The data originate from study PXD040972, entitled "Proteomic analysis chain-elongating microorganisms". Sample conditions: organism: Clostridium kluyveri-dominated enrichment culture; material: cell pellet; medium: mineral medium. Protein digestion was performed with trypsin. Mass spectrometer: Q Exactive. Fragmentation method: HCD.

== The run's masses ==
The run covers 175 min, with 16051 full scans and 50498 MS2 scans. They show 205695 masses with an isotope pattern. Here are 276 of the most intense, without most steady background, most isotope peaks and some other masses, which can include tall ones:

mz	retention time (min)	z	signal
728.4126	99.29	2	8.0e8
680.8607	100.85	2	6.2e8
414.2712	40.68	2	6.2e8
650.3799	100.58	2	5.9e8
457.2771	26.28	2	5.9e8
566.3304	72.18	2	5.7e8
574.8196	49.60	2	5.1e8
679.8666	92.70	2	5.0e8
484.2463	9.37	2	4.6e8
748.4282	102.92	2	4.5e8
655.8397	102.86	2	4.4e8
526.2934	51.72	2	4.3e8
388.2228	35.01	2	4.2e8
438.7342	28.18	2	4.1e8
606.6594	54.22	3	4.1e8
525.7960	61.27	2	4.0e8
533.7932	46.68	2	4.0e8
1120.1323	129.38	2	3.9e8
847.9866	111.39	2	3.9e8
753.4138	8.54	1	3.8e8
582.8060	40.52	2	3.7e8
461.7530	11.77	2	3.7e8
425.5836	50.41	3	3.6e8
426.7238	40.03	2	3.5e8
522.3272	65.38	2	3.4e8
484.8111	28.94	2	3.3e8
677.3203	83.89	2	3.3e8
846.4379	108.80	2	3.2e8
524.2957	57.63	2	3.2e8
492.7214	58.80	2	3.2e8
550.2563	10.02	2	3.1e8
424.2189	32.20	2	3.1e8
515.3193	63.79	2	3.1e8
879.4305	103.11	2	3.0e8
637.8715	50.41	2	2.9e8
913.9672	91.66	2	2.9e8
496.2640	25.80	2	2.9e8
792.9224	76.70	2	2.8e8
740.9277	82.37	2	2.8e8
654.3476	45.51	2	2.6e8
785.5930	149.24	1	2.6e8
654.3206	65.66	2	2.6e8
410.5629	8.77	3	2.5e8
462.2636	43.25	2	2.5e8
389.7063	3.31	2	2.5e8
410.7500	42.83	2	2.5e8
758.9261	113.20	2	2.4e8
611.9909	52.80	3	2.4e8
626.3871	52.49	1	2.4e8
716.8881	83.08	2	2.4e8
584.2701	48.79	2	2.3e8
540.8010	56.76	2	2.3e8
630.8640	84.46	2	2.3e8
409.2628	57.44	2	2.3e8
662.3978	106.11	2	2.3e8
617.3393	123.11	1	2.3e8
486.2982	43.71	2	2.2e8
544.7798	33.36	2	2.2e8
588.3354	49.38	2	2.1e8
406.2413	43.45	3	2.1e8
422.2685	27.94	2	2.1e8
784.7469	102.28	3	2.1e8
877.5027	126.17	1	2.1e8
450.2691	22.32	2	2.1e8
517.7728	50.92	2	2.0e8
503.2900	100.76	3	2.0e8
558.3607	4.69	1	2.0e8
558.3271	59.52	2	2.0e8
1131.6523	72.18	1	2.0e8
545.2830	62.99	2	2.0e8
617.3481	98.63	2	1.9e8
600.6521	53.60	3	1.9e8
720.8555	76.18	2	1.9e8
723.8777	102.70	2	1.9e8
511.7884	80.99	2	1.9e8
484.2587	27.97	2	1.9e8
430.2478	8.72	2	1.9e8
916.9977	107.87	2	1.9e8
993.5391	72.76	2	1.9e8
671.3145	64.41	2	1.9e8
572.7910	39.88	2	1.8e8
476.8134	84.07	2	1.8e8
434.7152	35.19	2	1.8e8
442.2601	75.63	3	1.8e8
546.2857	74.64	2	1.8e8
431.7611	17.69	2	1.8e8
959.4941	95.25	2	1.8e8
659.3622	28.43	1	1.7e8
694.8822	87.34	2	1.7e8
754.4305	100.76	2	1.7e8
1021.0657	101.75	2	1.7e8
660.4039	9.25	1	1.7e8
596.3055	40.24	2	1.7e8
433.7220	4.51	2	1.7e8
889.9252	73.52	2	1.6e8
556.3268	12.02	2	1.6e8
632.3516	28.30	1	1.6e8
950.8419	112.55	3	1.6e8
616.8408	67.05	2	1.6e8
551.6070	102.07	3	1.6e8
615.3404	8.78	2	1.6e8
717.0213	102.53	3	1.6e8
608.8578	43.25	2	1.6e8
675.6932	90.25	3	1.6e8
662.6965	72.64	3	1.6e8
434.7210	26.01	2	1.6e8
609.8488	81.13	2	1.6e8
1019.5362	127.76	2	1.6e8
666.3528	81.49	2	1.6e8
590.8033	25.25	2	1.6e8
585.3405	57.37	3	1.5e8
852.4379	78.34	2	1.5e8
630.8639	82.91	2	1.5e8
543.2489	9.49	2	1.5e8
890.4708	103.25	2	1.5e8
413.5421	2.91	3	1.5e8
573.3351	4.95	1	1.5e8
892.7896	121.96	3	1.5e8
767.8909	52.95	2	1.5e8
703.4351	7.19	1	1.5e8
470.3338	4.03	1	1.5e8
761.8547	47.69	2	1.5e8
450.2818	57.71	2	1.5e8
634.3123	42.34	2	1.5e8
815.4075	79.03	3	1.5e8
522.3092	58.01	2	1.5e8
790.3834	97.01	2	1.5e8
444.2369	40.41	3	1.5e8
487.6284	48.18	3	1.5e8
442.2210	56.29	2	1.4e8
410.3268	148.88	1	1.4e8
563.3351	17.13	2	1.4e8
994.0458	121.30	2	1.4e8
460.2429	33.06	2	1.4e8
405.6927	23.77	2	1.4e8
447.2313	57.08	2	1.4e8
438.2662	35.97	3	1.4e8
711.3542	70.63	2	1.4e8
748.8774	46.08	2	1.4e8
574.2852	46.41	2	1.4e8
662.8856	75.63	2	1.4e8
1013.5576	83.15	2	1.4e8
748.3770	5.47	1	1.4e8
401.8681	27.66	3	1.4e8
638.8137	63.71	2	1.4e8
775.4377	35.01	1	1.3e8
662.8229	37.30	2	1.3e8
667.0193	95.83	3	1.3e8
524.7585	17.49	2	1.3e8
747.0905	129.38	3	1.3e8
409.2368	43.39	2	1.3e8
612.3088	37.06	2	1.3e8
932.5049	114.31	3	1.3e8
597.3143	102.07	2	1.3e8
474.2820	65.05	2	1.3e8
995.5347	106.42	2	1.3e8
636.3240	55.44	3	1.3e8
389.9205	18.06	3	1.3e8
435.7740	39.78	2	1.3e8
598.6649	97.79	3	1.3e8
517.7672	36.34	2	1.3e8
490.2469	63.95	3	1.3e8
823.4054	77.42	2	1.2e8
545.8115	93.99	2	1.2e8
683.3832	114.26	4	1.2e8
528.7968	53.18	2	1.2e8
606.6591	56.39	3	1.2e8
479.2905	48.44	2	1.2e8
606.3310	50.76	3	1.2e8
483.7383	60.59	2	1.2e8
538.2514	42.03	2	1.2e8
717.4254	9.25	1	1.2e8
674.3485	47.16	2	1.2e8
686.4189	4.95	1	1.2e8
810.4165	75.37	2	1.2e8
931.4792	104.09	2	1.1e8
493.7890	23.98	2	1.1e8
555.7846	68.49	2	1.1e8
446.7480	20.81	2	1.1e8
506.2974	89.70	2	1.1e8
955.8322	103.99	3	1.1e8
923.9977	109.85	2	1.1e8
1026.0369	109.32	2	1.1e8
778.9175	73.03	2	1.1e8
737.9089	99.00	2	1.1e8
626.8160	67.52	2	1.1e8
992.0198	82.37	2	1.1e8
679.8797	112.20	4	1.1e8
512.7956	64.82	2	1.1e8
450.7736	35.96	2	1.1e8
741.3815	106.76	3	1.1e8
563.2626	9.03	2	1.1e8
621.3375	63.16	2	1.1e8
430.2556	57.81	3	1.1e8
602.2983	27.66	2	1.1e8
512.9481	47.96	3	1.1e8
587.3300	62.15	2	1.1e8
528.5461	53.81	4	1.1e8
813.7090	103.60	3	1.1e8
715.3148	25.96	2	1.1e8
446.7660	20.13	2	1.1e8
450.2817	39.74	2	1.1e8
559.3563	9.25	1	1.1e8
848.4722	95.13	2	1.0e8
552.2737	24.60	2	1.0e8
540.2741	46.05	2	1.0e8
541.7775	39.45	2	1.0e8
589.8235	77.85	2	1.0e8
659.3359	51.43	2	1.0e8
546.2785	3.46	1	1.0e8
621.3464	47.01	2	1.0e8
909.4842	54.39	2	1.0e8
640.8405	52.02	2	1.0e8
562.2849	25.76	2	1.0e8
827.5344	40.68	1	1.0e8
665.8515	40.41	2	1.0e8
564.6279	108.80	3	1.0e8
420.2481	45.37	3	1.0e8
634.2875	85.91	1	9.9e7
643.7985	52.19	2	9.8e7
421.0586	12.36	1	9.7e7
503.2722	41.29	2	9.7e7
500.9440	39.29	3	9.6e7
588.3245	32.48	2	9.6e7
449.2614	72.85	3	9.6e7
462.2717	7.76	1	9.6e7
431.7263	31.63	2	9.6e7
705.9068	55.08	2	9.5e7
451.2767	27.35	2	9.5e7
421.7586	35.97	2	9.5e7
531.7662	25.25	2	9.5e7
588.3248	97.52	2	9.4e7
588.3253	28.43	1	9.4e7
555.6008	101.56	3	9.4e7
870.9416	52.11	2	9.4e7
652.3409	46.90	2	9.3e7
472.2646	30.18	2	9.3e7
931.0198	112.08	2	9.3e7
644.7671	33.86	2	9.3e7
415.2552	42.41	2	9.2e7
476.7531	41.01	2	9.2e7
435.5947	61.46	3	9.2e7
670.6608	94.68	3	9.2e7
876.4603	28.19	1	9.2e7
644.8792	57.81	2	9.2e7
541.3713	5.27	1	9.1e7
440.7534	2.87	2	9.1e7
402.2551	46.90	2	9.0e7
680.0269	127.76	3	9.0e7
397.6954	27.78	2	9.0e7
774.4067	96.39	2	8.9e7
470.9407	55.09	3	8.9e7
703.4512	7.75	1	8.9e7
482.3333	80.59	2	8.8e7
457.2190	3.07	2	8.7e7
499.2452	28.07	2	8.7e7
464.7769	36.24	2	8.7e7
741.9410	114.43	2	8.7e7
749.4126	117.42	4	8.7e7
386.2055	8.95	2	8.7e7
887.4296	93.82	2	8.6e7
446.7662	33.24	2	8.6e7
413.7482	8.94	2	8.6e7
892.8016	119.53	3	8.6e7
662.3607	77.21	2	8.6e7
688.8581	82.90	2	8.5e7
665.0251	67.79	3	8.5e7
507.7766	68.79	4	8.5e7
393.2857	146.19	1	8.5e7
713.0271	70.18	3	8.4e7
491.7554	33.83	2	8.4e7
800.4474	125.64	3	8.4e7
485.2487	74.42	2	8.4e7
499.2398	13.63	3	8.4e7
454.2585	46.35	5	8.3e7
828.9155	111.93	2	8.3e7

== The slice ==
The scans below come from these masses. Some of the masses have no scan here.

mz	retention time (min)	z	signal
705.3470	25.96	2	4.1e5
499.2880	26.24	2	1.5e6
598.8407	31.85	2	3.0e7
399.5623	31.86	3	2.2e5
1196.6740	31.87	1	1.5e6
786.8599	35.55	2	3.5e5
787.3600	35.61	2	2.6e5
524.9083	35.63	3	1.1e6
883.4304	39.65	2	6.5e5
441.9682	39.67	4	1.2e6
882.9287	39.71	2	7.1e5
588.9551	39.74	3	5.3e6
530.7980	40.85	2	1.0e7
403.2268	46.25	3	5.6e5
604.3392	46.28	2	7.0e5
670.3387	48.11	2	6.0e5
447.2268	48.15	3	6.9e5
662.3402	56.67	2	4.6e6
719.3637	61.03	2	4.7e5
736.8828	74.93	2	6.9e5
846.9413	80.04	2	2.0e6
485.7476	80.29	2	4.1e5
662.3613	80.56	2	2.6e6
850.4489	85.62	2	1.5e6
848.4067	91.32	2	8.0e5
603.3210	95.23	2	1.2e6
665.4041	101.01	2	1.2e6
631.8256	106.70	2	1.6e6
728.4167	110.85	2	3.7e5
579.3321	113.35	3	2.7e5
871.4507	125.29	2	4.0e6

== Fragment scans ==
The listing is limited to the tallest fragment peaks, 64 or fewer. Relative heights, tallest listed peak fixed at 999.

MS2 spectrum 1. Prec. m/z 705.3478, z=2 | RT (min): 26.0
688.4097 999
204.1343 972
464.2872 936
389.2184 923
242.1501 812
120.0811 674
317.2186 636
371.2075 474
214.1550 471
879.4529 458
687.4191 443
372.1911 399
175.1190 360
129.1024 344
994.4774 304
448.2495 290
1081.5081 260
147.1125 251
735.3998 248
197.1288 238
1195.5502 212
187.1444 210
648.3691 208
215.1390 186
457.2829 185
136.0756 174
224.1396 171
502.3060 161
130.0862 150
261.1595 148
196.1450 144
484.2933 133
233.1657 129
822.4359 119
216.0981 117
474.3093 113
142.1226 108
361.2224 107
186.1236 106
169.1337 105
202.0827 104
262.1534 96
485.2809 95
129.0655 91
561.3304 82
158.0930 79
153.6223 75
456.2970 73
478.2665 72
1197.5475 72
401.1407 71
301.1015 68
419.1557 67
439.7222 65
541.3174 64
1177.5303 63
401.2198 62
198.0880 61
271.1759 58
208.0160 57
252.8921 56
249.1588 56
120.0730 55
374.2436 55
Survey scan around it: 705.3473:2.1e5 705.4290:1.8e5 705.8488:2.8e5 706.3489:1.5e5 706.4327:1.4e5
Identified fragments: [(175.1190, "y1+"), (262.1534, "y2+"), (361.2224, "y3+"), (448.2495, "y4+"), (561.3304, "y5+"), (648.3691, "y6+"), (735.3998, "y7+"), (822.4359, "y8+"), (879.4529, "y9+"), (994.4774, "y10+"), (1081.5081, "y11+"), (1195.5502, "y12+"), (215.1390, "b2+"), (158.0930, "y1-NH3+"), (1177.5303, "y12-H2O+"), (197.1288, "b2-H2O+"), (187.1444, "a2+")]
Proposed peptide: ITNSDGSSSISVSR
Reliability: 99%

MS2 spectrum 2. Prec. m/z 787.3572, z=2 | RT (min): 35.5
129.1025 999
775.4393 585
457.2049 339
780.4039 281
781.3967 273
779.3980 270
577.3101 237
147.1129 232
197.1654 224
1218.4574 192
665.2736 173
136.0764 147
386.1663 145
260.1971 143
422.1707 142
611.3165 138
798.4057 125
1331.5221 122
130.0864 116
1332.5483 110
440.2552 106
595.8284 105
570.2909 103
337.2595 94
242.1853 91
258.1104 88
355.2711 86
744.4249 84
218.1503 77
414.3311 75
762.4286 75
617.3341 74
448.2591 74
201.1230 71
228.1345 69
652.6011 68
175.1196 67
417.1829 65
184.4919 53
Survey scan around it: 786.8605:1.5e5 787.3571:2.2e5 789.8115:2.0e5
Identified fragments: [(147.1129, "y1+"), (422.1707, "y3+"), (665.2736, "y5+"), (1218.4574, "y10+"), (1331.5221, "y11+"), (242.1853, "b2+"), (355.2711, "b3+"), (129.1025, "y1-H2O+"), (130.0864, "y1-NH3+"), (337.2595, "b3-H2O+")]
Proposed peptide: KLIGDDEHGWC[+57.0215]DK with an M+1 precursor
Reliability: 85%

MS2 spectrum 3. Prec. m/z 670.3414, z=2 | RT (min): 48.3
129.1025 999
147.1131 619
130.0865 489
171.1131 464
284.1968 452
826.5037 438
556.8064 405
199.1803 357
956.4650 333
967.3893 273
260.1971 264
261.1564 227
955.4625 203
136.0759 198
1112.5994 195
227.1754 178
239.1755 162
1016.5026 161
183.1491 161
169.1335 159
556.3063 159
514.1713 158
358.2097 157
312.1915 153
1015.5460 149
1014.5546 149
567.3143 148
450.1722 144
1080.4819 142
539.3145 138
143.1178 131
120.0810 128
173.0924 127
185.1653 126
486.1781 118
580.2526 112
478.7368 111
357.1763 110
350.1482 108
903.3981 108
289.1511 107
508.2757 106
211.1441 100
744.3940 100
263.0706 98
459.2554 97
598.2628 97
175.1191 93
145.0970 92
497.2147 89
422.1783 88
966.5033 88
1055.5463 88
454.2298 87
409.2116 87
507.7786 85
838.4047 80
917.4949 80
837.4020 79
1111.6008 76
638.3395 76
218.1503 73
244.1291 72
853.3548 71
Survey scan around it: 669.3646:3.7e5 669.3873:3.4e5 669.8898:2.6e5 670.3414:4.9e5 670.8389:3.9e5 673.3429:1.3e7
Identified fragments: [(147.1131, "y1+"), (260.1971, "y2+"), (826.5037, "y7+"), (539.3145, "y9++"), (263.0706, "b2+"), (514.1713, "b4+"), (853.3548, "b7+"), (967.3893, "b8+"), (1080.4819, "b9+"), (129.1025, "y1-H2O+"), (130.0865, "y1-NH3+"), (450.1722, "b4-CH4SO+"), (903.3981, "b8-CH4SO+"), (486.1781, "a4+"), (638.3395, "precursor-CH4SO++"), (357.1763, "int(IEN)"), (454.2298, "int(PIEN)"), (567.3143, "int(PIENL)")]
Proposed peptide: M[+15.9949]DNHPIENLLK
Reliability: 90%
Likely also present: VAIVPDHFTPNK (2+, m/z 669.36): b2+ 171.1131, y2+ 261.1564, b3+ 284.1968, y3+ 358.2097, y4+ 459.2554, y8+ 955.4625

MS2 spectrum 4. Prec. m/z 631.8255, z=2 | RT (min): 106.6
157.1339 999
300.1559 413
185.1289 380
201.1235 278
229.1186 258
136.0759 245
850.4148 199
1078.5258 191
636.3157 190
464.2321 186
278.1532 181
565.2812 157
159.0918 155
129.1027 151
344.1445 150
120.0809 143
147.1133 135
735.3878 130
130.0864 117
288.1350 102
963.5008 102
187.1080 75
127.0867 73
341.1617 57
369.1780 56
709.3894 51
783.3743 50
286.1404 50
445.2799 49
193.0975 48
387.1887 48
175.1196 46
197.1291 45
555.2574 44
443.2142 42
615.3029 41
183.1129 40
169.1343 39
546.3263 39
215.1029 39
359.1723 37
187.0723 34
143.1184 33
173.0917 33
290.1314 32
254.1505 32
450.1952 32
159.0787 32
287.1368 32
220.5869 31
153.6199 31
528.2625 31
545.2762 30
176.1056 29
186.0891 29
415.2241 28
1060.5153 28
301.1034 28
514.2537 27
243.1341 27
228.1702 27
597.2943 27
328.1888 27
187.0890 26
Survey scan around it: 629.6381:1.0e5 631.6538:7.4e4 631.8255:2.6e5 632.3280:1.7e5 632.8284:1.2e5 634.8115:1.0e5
Identified fragments: [(147.1133, "y1+"), (278.1532, "y2+"), (464.2321, "y3+"), (565.2812, "y4+"), (636.3157, "y5+"), (735.3878, "y6+"), (850.4148, "y7+"), (963.5008, "y8+"), (1078.5258, "y9+"), (185.1289, "b2+"), (300.1559, "b3+"), (528.2625, "b5+"), (129.1027, "y1-H2O+"), (130.0864, "y1-NH3+"), (1060.5153, "y9-H2O+"), (157.1339, "a2+"), (173.0917, "int(AT)"), (187.1080, "int(DV-CO)"), (201.1235, "int(LD-CO)"), (215.1029, "int(DV)"), (229.1186, "int(LD)"), (286.1404, "int(DVA)"), (288.1350, "int(TW)"), (328.1888, "int(LDV)"), (341.1617, "int(ATW-H2O)"), (344.1445, "int(DLD)"), (359.1723, "int(ATW)"), (387.1887, "int(DVAT)"), (443.2142, "int(DLDV)"), (159.0918, "Imm-W")]
Proposed peptide: ALDLDVATWMK
Reliability: 99%

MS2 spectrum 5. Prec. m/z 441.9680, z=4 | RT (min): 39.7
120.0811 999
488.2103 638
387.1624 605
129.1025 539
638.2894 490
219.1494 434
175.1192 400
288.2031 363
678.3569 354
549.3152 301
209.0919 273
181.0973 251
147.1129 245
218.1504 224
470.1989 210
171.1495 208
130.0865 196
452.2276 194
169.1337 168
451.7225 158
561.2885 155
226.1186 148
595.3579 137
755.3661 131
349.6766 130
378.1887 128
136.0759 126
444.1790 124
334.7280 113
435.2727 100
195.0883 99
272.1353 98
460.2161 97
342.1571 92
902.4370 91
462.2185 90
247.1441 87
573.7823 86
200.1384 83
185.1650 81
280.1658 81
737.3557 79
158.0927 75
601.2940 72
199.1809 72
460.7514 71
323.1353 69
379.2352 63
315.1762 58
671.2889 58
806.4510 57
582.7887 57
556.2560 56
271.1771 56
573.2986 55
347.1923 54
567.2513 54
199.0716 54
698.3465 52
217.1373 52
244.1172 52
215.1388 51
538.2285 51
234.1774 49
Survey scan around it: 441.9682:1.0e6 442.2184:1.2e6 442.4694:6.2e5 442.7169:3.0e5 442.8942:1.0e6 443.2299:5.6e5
Identified fragments: [(175.1192, "y1+"), (288.2031, "y2+"), (435.2727, "y3+"), (549.3152, "y4+"), (678.3569, "y5+"), (806.4510, "y6+"), (460.7514, "y7++"), (582.7887, "y9++"), (272.1353, "b2+"), (387.1624, "b3+"), (488.2103, "b4+"), (601.2940, "b5+"), (158.0927, "y1-NH3+"), (271.1771, "y2-NH3+"), (573.7823, "y9-H2O++"), (470.1989, "b4-H2O+"), (460.2161, "a4+"), (573.2986, "a5+"), (215.1388, "int(TI)"), (120.0811, "Imm-F")]
Proposed peptide: RDDTIEDNKENFIR
Reliability: 99%

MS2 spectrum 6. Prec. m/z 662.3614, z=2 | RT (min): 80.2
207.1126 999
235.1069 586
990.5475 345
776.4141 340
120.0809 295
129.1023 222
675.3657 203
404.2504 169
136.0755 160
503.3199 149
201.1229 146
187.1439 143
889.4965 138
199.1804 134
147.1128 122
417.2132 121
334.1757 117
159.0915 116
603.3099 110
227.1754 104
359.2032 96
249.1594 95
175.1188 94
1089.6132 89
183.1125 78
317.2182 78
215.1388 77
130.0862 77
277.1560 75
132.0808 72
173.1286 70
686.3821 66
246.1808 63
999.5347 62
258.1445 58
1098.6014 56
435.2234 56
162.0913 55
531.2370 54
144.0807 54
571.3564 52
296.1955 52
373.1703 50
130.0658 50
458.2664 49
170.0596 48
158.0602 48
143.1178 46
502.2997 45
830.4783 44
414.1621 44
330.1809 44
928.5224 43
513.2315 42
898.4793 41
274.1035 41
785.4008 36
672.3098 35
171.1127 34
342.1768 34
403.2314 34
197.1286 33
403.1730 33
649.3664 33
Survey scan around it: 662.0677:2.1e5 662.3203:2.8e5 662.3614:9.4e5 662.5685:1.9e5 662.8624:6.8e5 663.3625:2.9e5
Identified fragments: [(147.1128, "y1+"), (246.1808, "y2+"), (317.2182, "y3+"), (404.2504, "y4+"), (503.3199, "y5+"), (675.3657, "y7+"), (776.4141, "y8+"), (889.4965, "y9+"), (990.5475, "y10+"), (1089.6132, "y11+"), (235.1069, "b2+"), (334.1757, "b3+"), (435.2234, "b4+"), (129.1023, "y1-H2O+"), (130.0862, "y1-NH3+"), (417.2132, "b4-H2O+"), (207.1126, "a2+"), (143.1178, "int(AV-CO)"), (171.1127, "int(AV)"), (173.1286, "int(VT-CO)"), (183.1125, "int(VT-H2O)"), (187.1439, "int(TL-CO)"), (197.1286, "int(TL-H2O)"), (201.1229, "int(VT)"), (215.1388, "int(TL)"), (258.1445, "int(VSA)"), (274.1035, "int(TGD)"), (373.1703, "int(TGDV)"), (120.0809, "Imm-F")]
Proposed peptide: SFVTLTGDVSAVK
Reliability: 99%

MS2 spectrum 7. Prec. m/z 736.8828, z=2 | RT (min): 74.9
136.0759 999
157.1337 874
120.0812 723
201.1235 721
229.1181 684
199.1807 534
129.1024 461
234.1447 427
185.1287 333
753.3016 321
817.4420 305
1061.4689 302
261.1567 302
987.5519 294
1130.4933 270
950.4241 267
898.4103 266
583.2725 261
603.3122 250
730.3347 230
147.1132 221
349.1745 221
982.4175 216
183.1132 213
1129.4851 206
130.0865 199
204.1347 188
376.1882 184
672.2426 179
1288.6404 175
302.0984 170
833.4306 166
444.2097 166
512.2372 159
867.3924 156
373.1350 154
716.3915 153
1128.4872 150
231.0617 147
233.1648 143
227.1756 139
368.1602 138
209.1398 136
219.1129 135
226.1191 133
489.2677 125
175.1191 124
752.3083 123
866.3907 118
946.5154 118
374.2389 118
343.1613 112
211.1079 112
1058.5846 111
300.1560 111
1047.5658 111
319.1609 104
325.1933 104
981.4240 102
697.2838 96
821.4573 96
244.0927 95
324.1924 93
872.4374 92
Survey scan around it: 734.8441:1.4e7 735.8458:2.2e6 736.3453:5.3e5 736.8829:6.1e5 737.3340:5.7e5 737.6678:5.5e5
Identified fragments: [(147.1132, "y1+"), (261.1567, "y2+"), (374.2389, "y3+"), (489.2677, "y4+"), (603.3122, "y5+"), (716.3915, "y6+"), (817.4420, "y7+"), (987.5519, "y9+"), (1058.5846, "y10+"), (1288.6404, "y12+"), (185.1287, "b2+"), (300.1560, "b3+"), (129.1024, "y1-H2O+"), (130.0865, "y1-NH3+"), (157.1337, "a2+"), (244.0927, "int(DAG)"), (302.0984, "int(N[+0.9840]DA)"), (343.1613, "int(IND)"), (444.2097, "int(TIND)")]
Proposed peptide: ALN[+0.9840]DAGLTINDINK
Reliability: 99%

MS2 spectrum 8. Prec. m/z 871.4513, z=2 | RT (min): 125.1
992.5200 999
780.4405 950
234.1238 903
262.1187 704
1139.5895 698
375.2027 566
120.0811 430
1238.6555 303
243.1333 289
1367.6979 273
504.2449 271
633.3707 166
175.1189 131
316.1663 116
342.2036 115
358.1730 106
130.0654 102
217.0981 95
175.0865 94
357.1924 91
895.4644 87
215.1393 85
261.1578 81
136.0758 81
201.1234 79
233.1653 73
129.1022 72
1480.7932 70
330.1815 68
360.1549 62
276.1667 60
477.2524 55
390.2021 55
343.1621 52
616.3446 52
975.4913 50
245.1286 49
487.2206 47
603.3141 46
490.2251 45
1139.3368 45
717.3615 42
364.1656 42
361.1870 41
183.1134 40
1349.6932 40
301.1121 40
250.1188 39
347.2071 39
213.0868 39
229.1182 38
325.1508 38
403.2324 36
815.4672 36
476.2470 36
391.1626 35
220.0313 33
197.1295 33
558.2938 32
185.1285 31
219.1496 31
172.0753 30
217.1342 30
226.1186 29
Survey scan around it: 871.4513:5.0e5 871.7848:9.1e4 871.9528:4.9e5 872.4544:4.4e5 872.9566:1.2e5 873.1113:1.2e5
Identified fragments: [(175.1189, "y1+"), (276.1667, "y2+"), (633.3707, "y5+"), (780.4405, "y6+"), (895.4644, "y7+"), (992.5200, "y8+"), (1139.5895, "y9+"), (1238.6555, "y10+"), (1367.6979, "y11+"), (1480.7932, "y12+"), (262.1187, "b2+"), (375.2027, "b3+"), (504.2449, "b4+"), (603.3141, "b5+"), (616.3446, "y5-NH3+"), (975.4913, "y8-NH3+"), (1349.6932, "y11-H2O+"), (357.1924, "b3-H2O+"), (358.1730, "b3-NH3+"), (487.2206, "b4-NH3+"), (234.1238, "a2+"), (347.2071, "a3+"), (476.2470, "a4+"), (197.1295, "int(IT-H2O)"), (201.1234, "int(EV-CO)"), (213.0868, "int(PD)"), (215.1393, "int(IT)"), (217.1342, "int(FP-CO)"), (229.1182, "int(EV)"), (233.1653, "int(FI-CO)"), (243.1333, "int(IE)"), (245.1286, "int(FP)"), (261.1578, "int(FI)"), (342.2036, "int(IEV)"), (360.1549, "int(FPD)"), (390.2021, "int(FIE)"), (717.3615, "int(PDFPFI)"), (120.0811, "Imm-F")]
Proposed peptide: NFIEVFPDFPFITR
Reliability: 99%

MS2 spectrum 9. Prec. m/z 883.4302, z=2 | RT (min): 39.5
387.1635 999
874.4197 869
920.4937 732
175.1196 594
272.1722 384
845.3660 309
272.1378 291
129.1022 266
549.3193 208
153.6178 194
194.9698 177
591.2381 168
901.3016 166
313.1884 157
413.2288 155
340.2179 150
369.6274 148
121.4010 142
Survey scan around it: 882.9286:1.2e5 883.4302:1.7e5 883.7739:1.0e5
Identified fragments: [(175.1196, "y1+"), (549.3193, "y4+"), (920.4937, "y7+"), (272.1378, "b2+"), (387.1635, "b3+"), (845.3660, "b7+"), (874.4197, "precursor-NH3++")]
Proposed peptide: RDDTIEDNKENFIR with an M+1 precursor
Reliability: 90%

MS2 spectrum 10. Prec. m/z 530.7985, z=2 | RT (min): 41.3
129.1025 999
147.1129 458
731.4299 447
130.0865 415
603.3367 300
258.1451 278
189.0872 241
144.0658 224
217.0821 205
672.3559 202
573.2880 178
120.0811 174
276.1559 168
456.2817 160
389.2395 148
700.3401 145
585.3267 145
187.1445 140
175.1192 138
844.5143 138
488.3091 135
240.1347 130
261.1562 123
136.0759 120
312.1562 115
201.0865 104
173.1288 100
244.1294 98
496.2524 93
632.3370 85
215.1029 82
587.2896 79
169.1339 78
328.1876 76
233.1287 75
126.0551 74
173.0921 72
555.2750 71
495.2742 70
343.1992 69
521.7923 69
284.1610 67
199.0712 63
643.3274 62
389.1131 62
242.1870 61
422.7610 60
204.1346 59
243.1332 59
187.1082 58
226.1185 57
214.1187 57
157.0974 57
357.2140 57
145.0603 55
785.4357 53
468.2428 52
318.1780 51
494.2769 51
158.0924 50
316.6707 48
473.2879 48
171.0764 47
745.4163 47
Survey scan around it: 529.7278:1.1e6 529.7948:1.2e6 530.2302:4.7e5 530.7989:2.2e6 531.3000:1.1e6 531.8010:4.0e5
Identified fragments: [(147.1129, "y1+"), (276.1559, "y2+"), (389.2395, "y3+"), (488.3091, "y4+"), (603.3367, "y5+"), (731.4299, "y6+"), (844.5143, "y7+"), (422.7610, "y7++"), (473.2879, "y8++"), (217.0821, "b2+"), (573.2880, "b5+"), (672.3559, "b6+"), (785.4357, "b7+"), (129.1025, "y1-H2O+"), (130.0865, "y1-NH3+"), (258.1451, "y2-H2O+"), (585.3267, "y5-H2O+"), (357.2140, "y6-H2O++"), (199.0712, "b2-H2O+"), (312.1562, "b3-H2O+"), (555.2750, "b5-H2O+"), (189.0872, "a2+"), (521.7923, "precursor-H2O++"), (187.1082, "int(DV-CO)"), (215.1029, "int(DV)"), (242.1870, "int(IK)"), (243.1332, "int(LE)"), (244.1294, "int(KD)"), (328.1876, "int(DVL)"), (343.1992, "int(KDV)"), (456.2817, "int(IKDV)")]
Proposed peptide: DTIKDVLEK
Reliability: 99%

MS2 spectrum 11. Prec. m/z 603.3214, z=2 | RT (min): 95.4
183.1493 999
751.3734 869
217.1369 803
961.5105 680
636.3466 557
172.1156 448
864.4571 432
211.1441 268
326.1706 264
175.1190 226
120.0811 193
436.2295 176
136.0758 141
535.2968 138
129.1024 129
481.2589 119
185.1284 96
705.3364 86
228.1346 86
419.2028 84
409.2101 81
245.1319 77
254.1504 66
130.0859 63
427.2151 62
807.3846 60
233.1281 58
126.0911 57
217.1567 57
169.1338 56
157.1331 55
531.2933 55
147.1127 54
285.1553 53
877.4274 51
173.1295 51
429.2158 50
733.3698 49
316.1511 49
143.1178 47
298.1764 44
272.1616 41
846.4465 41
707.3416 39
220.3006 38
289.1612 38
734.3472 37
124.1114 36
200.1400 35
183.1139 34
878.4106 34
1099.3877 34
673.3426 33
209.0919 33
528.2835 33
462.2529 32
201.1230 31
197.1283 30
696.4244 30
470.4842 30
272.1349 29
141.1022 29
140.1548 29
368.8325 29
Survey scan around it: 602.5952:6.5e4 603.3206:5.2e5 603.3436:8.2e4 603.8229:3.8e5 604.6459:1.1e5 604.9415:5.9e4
Identified fragments: [(175.1190, "y1+"), (289.1612, "y2+"), (436.2295, "y3+"), (535.2968, "y4+"), (636.3466, "y5+"), (751.3734, "y6+"), (864.4571, "y7+"), (961.5105, "y8+"), (481.2589, "y8++"), (245.1319, "b2+"), (272.1349, "y2-NH3+"), (419.2028, "y3-NH3+"), (733.3698, "y6-H2O+"), (734.3472, "y6-NH3+"), (846.4465, "y7-H2O+"), (217.1369, "a2+"), (173.1295, "int(TV-CO)"), (183.1139, "int(TV-H2O)"), (183.1493, "int(LP-CO)"), (201.1230, "int(TV)"), (211.1441, "int(LP)"), (316.1511, "int(DTV)"), (326.1706, "int(PLD)"), (120.0811, "Imm-F")]
Proposed peptide: MLPLDTVFNR
Reliability: 99%

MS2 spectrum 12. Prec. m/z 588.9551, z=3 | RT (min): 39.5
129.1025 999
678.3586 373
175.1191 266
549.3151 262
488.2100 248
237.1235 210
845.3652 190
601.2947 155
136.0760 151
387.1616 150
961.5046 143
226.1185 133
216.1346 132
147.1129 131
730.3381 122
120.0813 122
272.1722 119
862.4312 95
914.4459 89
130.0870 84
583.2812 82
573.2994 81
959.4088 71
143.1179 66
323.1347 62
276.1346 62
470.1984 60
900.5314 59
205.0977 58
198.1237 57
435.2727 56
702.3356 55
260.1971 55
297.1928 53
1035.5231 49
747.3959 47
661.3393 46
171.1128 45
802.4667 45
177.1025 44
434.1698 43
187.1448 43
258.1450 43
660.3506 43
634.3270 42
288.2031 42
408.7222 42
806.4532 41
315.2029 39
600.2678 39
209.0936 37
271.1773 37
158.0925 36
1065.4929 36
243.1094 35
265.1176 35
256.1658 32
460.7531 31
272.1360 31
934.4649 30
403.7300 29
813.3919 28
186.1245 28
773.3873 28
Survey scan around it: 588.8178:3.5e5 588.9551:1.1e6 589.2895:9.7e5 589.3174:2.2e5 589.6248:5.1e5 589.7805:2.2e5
Same neutral mass as scan 5, at another charge and at about the same time. Shared peaks include that scan's b5+, y1+, y2+, y3+, y4+, y5+, y6+ and y7++.
Identified fragments: [(175.1191, "y1+"), (288.2031, "y2+"), (435.2727, "y3+"), (549.3151, "y4+"), (678.3586, "y5+"), (806.4532, "y6+"), (403.7300, "y6++"), (460.7531, "y7++"), (1035.5231, "y8+"), (272.1360, "b2+"), (387.1616, "b3+"), (488.2100, "b4+"), (601.2947, "b5+"), (730.3381, "b6+"), (845.3652, "b7+"), (959.4088, "b8+"), (158.0925, "y1-NH3+"), (271.1773, "y2-NH3+"), (660.3506, "y5-H2O+"), (470.1984, "b4-H2O+"), (600.2678, "b10-NH3++"), (573.2994, "a5+"), (583.2812, "precursor-NH3+++"), (258.1450, "int(KE)"), (120.0813, "Imm-F")]
Proposed peptide: RDDTIEDNKENFIR
Reliability: 99%

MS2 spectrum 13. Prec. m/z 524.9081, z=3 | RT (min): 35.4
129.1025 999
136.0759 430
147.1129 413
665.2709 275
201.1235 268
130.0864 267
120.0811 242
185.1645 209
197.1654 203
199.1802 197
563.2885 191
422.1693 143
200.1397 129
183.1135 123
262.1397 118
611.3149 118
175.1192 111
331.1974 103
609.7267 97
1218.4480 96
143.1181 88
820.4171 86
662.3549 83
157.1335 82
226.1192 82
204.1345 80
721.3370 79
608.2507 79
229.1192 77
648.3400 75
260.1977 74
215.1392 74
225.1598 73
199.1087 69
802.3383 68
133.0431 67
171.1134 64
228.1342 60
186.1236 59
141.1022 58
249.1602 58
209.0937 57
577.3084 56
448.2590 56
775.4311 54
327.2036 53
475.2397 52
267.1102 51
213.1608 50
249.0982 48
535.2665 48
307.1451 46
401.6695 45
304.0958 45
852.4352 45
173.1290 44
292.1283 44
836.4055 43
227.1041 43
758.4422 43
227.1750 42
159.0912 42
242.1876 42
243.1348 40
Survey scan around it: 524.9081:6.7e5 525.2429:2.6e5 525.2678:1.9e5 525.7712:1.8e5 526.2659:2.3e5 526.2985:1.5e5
Identified fragments: [(147.1129, "y1+"), (262.1397, "y2+"), (422.1693, "y3+"), (608.2507, "y4+"), (665.2709, "y5+"), (802.3383, "y6+"), (401.6695, "y6++"), (1218.4480, "y10+"), (609.7267, "y10++"), (242.1876, "b2+"), (129.1025, "y1-H2O+"), (130.0864, "y1-NH3+"), (225.1598, "b2-NH3+"), (133.0431, "Imm-C(cam)"), (159.0912, "Imm-W")]
Proposed peptide: KLIGDDEHGWC[+57.0215]DK
Reliability: 99%

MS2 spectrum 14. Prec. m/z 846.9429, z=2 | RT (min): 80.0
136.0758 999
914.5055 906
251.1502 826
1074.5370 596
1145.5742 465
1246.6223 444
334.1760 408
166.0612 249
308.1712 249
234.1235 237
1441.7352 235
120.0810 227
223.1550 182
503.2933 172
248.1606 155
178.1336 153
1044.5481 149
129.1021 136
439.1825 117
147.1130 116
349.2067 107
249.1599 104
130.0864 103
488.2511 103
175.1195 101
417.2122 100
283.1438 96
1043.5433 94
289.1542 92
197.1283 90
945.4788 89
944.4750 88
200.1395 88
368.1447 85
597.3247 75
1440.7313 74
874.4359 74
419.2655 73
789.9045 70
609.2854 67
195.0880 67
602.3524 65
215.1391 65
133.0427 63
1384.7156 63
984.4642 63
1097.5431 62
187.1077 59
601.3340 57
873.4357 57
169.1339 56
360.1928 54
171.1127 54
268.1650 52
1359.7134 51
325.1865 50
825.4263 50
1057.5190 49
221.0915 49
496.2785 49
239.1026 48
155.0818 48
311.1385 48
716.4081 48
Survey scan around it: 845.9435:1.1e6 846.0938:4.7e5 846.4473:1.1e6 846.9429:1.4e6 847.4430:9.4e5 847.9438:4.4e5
Identified fragments: [(175.1195, "y1+"), (503.2933, "y5+"), (716.4081, "y7+"), (914.5055, "y9+"), (1074.5370, "y10+"), (1145.5742, "y11+"), (1246.6223, "y12+"), (1359.7134, "y13+"), (171.1127, "b2+"), (334.1760, "b3+"), (1057.5190, "y10-NH3+"), (601.3340, "b6-H2O+"), (197.1283, "int(LT-H2O)"), (215.1391, "int(LT)"), (221.0915, "int(GY)"), (133.0427, "Imm-C(cam)"), (136.0758, "Imm-Y")]
Proposed peptide: LGYLTAC[+57.0215]PTNVGTGLR
Reliability: 99%

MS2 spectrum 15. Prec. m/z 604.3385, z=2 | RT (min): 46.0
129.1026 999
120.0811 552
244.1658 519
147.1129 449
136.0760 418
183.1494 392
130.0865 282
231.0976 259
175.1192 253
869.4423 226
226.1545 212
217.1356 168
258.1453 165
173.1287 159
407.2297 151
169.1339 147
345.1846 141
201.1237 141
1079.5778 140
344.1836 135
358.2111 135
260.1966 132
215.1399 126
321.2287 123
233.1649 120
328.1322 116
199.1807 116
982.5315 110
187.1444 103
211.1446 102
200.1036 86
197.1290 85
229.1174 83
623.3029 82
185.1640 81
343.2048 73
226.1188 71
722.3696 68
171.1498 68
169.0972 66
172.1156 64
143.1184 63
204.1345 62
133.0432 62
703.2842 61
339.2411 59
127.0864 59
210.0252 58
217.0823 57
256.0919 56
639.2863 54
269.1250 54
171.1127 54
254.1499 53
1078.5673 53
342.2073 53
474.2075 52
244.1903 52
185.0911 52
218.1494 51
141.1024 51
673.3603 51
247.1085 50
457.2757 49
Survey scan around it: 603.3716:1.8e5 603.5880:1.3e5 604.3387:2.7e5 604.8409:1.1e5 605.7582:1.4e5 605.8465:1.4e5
Identified fragments: [(147.1129, "y1+"), (244.1658, "y2+"), (407.2297, "y3+"), (623.3029, "y5+"), (722.3696, "y6+"), (869.4423, "y7+"), (982.5315, "y8+"), (1079.5778, "y9+"), (226.1545, "b2+"), (339.2411, "b3+"), (129.1026, "y1-H2O+"), (130.0865, "y1-NH3+"), (321.2287, "b3-H2O+"), (358.2111, "int(PIF)"), (673.3603, "int(PIFVTD)"), (120.0811, "Imm-F"), (136.0760, "Imm-Y")]
Proposed peptide: KPIFVTDYPK
Reliability: 99%

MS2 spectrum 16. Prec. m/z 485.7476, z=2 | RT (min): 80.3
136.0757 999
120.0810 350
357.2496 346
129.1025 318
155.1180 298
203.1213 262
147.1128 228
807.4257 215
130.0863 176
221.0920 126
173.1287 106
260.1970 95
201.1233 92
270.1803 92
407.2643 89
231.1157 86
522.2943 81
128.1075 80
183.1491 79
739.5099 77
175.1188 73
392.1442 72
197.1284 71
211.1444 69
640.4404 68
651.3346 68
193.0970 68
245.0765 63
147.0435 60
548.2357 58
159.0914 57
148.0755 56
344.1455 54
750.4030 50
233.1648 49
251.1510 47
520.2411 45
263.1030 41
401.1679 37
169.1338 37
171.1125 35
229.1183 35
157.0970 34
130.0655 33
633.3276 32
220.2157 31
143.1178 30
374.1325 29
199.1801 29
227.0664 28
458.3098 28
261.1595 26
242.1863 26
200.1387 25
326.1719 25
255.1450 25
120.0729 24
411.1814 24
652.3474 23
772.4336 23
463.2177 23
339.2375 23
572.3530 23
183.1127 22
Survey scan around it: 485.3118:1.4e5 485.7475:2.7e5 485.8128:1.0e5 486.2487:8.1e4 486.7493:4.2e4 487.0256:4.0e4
Identified fragments: [(147.1128, "y1+"), (260.1970, "y2+"), (407.2643, "y3+"), (522.2943, "y4+"), (651.3346, "y5+"), (326.1719, "y5++"), (750.4030, "y6+"), (807.4257, "y7+"), (221.0920, "b2+"), (129.1025, "y1-H2O+"), (130.0863, "y1-NH3+"), (242.1863, "y2-H2O+"), (633.3276, "y5-H2O+"), (193.0970, "a2+"), (157.0970, "int(GV)"), (201.1233, "int(VE-CO)"), (227.0664, "int(ED-H2O)"), (229.1183, "int(VE)"), (233.1648, "int(FI-CO)"), (245.0765, "int(ED)"), (261.1595, "int(FI)"), (263.1030, "int(DF)"), (344.1455, "int(VED)"), (374.1325, "int(EDF-H2O)"), (392.1442, "int(EDF)"), (401.1679, "int(GVED)"), (120.0810, "Imm-F"), (136.0757, "Imm-Y")]
Proposed peptide: YGVEDFIK
Reliability: 99%

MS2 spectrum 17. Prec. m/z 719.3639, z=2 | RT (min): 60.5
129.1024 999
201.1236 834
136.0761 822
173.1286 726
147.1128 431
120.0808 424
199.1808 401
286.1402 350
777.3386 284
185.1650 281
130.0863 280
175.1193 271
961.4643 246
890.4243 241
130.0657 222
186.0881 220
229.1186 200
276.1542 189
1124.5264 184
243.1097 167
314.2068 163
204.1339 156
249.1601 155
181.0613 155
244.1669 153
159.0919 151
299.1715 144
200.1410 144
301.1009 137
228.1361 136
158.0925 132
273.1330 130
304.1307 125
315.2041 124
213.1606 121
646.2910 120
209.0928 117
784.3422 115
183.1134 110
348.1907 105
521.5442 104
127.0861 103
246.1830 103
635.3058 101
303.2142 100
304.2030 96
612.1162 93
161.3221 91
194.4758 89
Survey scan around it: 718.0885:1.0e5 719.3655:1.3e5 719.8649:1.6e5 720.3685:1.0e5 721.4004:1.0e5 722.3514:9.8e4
Identified fragments: [(147.1128, "y1+"), (276.1542, "y2+"), (777.3386, "y7+"), (890.4243, "y8+"), (961.4643, "y9+"), (1124.5264, "y10+"), (201.1236, "b2+"), (314.2068, "b3+"), (129.1024, "y1-H2O+"), (130.0863, "y1-NH3+"), (183.1134, "b2-H2O+"), (173.1286, "a2+"), (299.1715, "int(AIN)"), (348.1907, "int(LYA)"), (136.0761, "Imm-Y")]
Proposed peptide: SLLYAINQGSDEK
Reliability: 95%

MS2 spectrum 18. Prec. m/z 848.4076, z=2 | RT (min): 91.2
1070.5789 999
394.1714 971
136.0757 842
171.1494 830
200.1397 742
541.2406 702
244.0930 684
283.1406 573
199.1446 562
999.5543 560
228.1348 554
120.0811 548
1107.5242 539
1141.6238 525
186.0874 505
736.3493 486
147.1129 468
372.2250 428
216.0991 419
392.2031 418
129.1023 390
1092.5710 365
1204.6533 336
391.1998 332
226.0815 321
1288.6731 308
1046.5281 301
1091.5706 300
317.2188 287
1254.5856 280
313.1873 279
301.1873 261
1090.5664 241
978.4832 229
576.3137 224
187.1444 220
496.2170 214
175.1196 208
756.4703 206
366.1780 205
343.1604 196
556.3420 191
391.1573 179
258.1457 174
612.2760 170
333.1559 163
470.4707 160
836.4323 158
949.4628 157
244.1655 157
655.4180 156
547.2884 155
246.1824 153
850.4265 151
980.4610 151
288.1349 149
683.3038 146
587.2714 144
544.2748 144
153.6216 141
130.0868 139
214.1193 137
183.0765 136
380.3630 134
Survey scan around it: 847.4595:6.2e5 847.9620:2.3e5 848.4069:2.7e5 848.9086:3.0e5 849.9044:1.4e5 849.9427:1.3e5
Identified fragments: [(147.1129, "y1+"), (246.1824, "y2+"), (317.2188, "y3+"), (576.3137, "y5+"), (736.3493, "y6+"), (978.4832, "y8+"), (1107.5242, "y9+"), (1254.5856, "y10+"), (199.1446, "b2+"), (313.1873, "b3+"), (129.1023, "y1-H2O+"), (130.0868, "y1-NH3+"), (171.1494, "a2+"), (343.1604, "int(VNE)"), (120.0811, "Imm-F")]
Proposed peptide: VVNEFEEIC[+57.0215]C[+57.0215]VAVK
Reliability: 99%

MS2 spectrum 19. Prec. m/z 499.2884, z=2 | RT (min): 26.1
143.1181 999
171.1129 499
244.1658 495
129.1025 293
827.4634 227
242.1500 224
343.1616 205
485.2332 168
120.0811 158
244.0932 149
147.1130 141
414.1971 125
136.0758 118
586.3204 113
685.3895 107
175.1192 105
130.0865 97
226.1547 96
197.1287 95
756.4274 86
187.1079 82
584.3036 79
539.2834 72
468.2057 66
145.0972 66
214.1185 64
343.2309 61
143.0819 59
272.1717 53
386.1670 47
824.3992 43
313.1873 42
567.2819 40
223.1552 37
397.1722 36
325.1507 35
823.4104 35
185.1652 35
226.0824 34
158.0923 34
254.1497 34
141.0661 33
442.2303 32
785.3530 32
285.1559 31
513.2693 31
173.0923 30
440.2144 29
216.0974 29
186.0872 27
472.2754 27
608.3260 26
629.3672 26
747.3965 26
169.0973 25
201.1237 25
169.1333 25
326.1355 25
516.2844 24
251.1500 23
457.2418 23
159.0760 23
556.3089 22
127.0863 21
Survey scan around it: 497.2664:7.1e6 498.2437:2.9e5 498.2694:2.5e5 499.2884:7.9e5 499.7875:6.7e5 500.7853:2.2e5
Identified fragments: [(147.1130, "y1+"), (244.1658, "y2+"), (343.2309, "y3+"), (472.2754, "y4+"), (586.3204, "y5+"), (685.3895, "y6+"), (756.4274, "y7+"), (827.4634, "y8+"), (171.1129, "b2+"), (242.1500, "b3+"), (313.1873, "b4+"), (129.1025, "y1-H2O+"), (130.0865, "y1-NH3+"), (226.1547, "y2-H2O+"), (143.1181, "a2+"), (143.0819, "int(AA)"), (169.1333, "int(VP-CO)"), (197.1287, "int(VP)"), (214.1185, "int(VN)"), (216.0974, "int(NE-CO)"), (226.0824, "int(NE-H2O)"), (244.0932, "int(NE)"), (285.1559, "int(AVN)"), (325.1507, "int(VNE-H2O)"), (343.1616, "int(VNE)"), (414.1971, "int(AVNE)"), (440.2144, "int(NEVP)"), (442.2303, "int(VNEV)")]
Proposed peptide: AVAAVNEVPK
Reliability: 99%

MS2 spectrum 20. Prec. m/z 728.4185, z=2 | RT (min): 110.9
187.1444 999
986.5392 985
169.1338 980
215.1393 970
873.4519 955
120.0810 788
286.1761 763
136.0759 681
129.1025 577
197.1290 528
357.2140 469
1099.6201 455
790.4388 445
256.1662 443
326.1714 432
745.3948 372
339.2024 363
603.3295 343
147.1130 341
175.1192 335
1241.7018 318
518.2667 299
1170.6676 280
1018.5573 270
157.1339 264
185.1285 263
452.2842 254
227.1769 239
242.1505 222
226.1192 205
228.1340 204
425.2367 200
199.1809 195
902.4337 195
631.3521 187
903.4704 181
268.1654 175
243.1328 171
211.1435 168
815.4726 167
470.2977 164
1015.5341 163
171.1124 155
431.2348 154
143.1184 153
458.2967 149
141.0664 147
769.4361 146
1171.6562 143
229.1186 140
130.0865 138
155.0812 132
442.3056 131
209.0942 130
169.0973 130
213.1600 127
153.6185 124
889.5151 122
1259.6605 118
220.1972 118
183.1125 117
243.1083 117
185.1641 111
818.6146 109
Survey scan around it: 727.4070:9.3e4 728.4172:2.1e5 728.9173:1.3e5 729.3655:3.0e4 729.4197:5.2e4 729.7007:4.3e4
Identified fragments: [(175.1192, "y1+"), (431.2348, "y4+"), (518.2667, "y5+"), (631.3521, "y6+"), (745.3948, "y7+"), (873.4519, "y8+"), (986.5392, "y9+"), (1099.6201, "y10+"), (1170.6676, "y11+"), (1241.7018, "y12+"), (215.1393, "b2+"), (286.1761, "b3+"), (357.2140, "b4+"), (470.2977, "b5+"), (197.1290, "b2-H2O+"), (268.1654, "b3-H2O+"), (339.2024, "b4-H2O+"), (452.2842, "b5-H2O+"), (187.1444, "a2+"), (442.3056, "a5+"), (157.1339, "int(LA-CO)"), (185.1285, "int(LA)"), (199.1809, "int(LI-CO)"), (227.1769, "int(LI)"), (228.1340, "int(NI)"), (242.1505, "int(IQ)"), (243.1083, "int(QN)"), (256.1662, "int(LAA)")]
Proposed peptide: TLAALIQNISNAAR
Reliability: 99%

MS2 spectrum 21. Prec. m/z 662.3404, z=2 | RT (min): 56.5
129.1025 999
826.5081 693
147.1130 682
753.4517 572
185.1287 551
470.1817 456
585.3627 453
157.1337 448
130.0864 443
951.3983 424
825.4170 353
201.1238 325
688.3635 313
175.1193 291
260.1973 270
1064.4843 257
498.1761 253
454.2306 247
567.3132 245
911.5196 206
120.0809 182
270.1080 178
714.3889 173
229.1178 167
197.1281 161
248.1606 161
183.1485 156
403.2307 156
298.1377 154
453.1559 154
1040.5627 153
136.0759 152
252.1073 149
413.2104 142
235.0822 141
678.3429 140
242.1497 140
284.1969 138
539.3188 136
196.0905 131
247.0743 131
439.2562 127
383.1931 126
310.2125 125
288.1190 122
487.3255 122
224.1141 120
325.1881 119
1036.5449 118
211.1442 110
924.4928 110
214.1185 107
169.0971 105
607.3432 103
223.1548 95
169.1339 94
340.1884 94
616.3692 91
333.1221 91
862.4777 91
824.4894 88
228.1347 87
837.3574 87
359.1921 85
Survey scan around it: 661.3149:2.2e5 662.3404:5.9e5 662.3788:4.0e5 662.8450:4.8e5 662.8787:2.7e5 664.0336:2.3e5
Compared with scan 3, this peptide measures about 16.00 Da lighter. Shared peaks include that scan's y1+, y2+ and y7+. Moved by the same mass: scan 3's b2+ to 247.0743, b4+ to 498.1761, b7+ to 837.3574, b8+ to 951.3983, b9+ to 1064.4843.
Identified fragments: [(147.1130, "y1+"), (260.1973, "y2+"), (487.3255, "y4+"), (616.3692, "y5+"), (826.5081, "y7+"), (247.0743, "b2+"), (498.1761, "b4+"), (837.3574, "b7+"), (951.3983, "b8+"), (1064.4843, "b9+"), (129.1025, "y1-H2O+"), (130.0864, "y1-NH3+"), (333.1221, "a3+"), (470.1817, "a4+"), (340.1884, "int(PIE)"), (454.2306, "int(PIEN)"), (567.3132, "int(PIENL)")]
Proposed peptide: MDNHPIENLLK
Reliability: 99%

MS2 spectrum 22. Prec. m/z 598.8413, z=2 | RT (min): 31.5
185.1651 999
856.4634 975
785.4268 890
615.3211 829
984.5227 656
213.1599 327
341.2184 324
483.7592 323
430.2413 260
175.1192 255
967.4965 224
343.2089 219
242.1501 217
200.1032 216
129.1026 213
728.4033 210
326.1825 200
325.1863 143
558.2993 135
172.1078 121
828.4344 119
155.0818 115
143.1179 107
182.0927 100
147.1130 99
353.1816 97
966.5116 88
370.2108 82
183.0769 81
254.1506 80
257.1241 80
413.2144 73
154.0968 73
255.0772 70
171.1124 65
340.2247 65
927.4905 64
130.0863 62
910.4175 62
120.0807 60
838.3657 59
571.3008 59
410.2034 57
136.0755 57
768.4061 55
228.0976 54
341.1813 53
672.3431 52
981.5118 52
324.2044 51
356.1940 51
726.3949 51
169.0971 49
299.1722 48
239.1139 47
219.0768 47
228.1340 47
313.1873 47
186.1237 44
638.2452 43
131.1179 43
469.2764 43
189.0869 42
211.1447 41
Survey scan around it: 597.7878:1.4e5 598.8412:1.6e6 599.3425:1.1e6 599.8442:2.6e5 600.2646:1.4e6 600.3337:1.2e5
Identified fragments: [(175.1192, "y1+"), (343.2089, "y3+"), (430.2413, "y4+"), (558.2993, "y5+"), (615.3211, "y6+"), (728.4033, "y7+"), (785.4268, "y8+"), (856.4634, "y9+"), (984.5227, "y10+"), (213.1599, "b2+"), (341.2184, "b3+"), (469.2764, "b5+"), (326.1825, "y3-NH3+"), (413.2144, "y4-NH3+"), (356.1940, "y7-NH3++"), (768.4061, "y8-NH3+"), (966.5116, "y10-H2O+"), (967.4965, "y10-NH3+"), (483.7592, "y10-H2O++"), (185.1651, "a2+"), (143.1179, "int(GL-CO)"), (169.0971, "int(PA)"), (171.1124, "int(GL)"), (172.1078, "int(QA-CO)"), (200.1032, "int(QA)"), (228.1340, "int(GLG)"), (242.1501, "int(IQ)"), (257.1241, "int(QAG)"), (299.1722, "int(LGQ)"), (313.1873, "int(IQA)"), (370.2108, "int(IQAG)")]
Proposed peptide: VIQAGLGQSPAR
Reliability: 99%

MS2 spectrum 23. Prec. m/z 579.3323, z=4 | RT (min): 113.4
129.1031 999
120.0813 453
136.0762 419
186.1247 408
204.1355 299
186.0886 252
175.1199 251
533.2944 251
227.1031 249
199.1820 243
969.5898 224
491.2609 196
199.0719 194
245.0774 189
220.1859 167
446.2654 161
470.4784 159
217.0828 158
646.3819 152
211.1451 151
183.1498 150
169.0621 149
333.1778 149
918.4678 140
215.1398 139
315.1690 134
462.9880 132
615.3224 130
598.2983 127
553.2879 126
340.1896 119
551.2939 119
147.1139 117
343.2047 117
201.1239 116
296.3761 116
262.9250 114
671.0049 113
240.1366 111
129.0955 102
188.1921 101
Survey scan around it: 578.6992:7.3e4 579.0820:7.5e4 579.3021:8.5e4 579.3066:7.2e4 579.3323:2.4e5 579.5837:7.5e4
Identified fragments: [(147.1139, "y1+"), (204.1355, "y2+"), (333.1778, "y3+"), (446.2654, "y4+"), (533.2944, "y5+"), (646.3819, "y6+"), (969.5898, "y9+"), (245.0774, "b2+"), (129.1031, "y1-H2O+"), (186.1247, "y2-H2O+"), (315.1690, "y3-H2O+"), (217.0828, "a2+"), (340.1896, "int(PEI)"), (136.0762, "Imm-Y")]
Proposed peptide: EDVLEKYPEIKPILLSLEGK with an M+1 precursor
Reliability: 90%

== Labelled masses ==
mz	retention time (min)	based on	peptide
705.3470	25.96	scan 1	ITNSDGSSSISVSR
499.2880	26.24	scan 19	AVAAVNEVPK
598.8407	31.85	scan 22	VIQAGLGQSPAR
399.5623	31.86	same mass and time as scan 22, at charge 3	VIQAGLGQSPAR
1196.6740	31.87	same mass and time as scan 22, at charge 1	VIQAGLGQSPAR
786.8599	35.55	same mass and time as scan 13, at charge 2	KLIGDDEHGWC[+57.0215]DK
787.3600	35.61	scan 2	KLIGDDEHGWC[+57.0215]DK with an M+1 precursor
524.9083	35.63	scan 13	KLIGDDEHGWC[+57.0215]DK
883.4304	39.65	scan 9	RDDTIEDNKENFIR with an M+1 precursor
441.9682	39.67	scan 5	RDDTIEDNKENFIR
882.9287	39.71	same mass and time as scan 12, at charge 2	RDDTIEDNKENFIR
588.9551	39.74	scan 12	RDDTIEDNKENFIR
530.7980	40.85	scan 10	DTIKDVLEK
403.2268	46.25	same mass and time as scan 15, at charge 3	KPIFVTDYPK
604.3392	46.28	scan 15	KPIFVTDYPK
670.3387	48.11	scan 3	M[+15.9949]DNHPIENLLK
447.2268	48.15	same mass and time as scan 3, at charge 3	M[+15.9949]DNHPIENLLK
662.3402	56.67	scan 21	MDNHPIENLLK
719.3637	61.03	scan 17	SLLYAINQGSDEK
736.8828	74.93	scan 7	ALN[+0.9840]DAGLTINDINK
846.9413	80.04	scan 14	LGYLTAC[+57.0215]PTNVGTGLR
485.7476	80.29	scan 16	YGVEDFIK
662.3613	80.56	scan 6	SFVTLTGDVSAVK
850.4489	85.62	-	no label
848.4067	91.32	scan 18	VVNEFEEIC[+57.0215]C[+57.0215]VAVK
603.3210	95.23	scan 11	MLPLDTVFNR
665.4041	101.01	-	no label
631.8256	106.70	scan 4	ALDLDVATWMK
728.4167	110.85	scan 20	TLAALIQNISNAAR
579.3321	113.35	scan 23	EDVLEKYPEIKPILLSLEGK with an M+1 precursor
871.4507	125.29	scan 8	NFIEVFPDFPFITR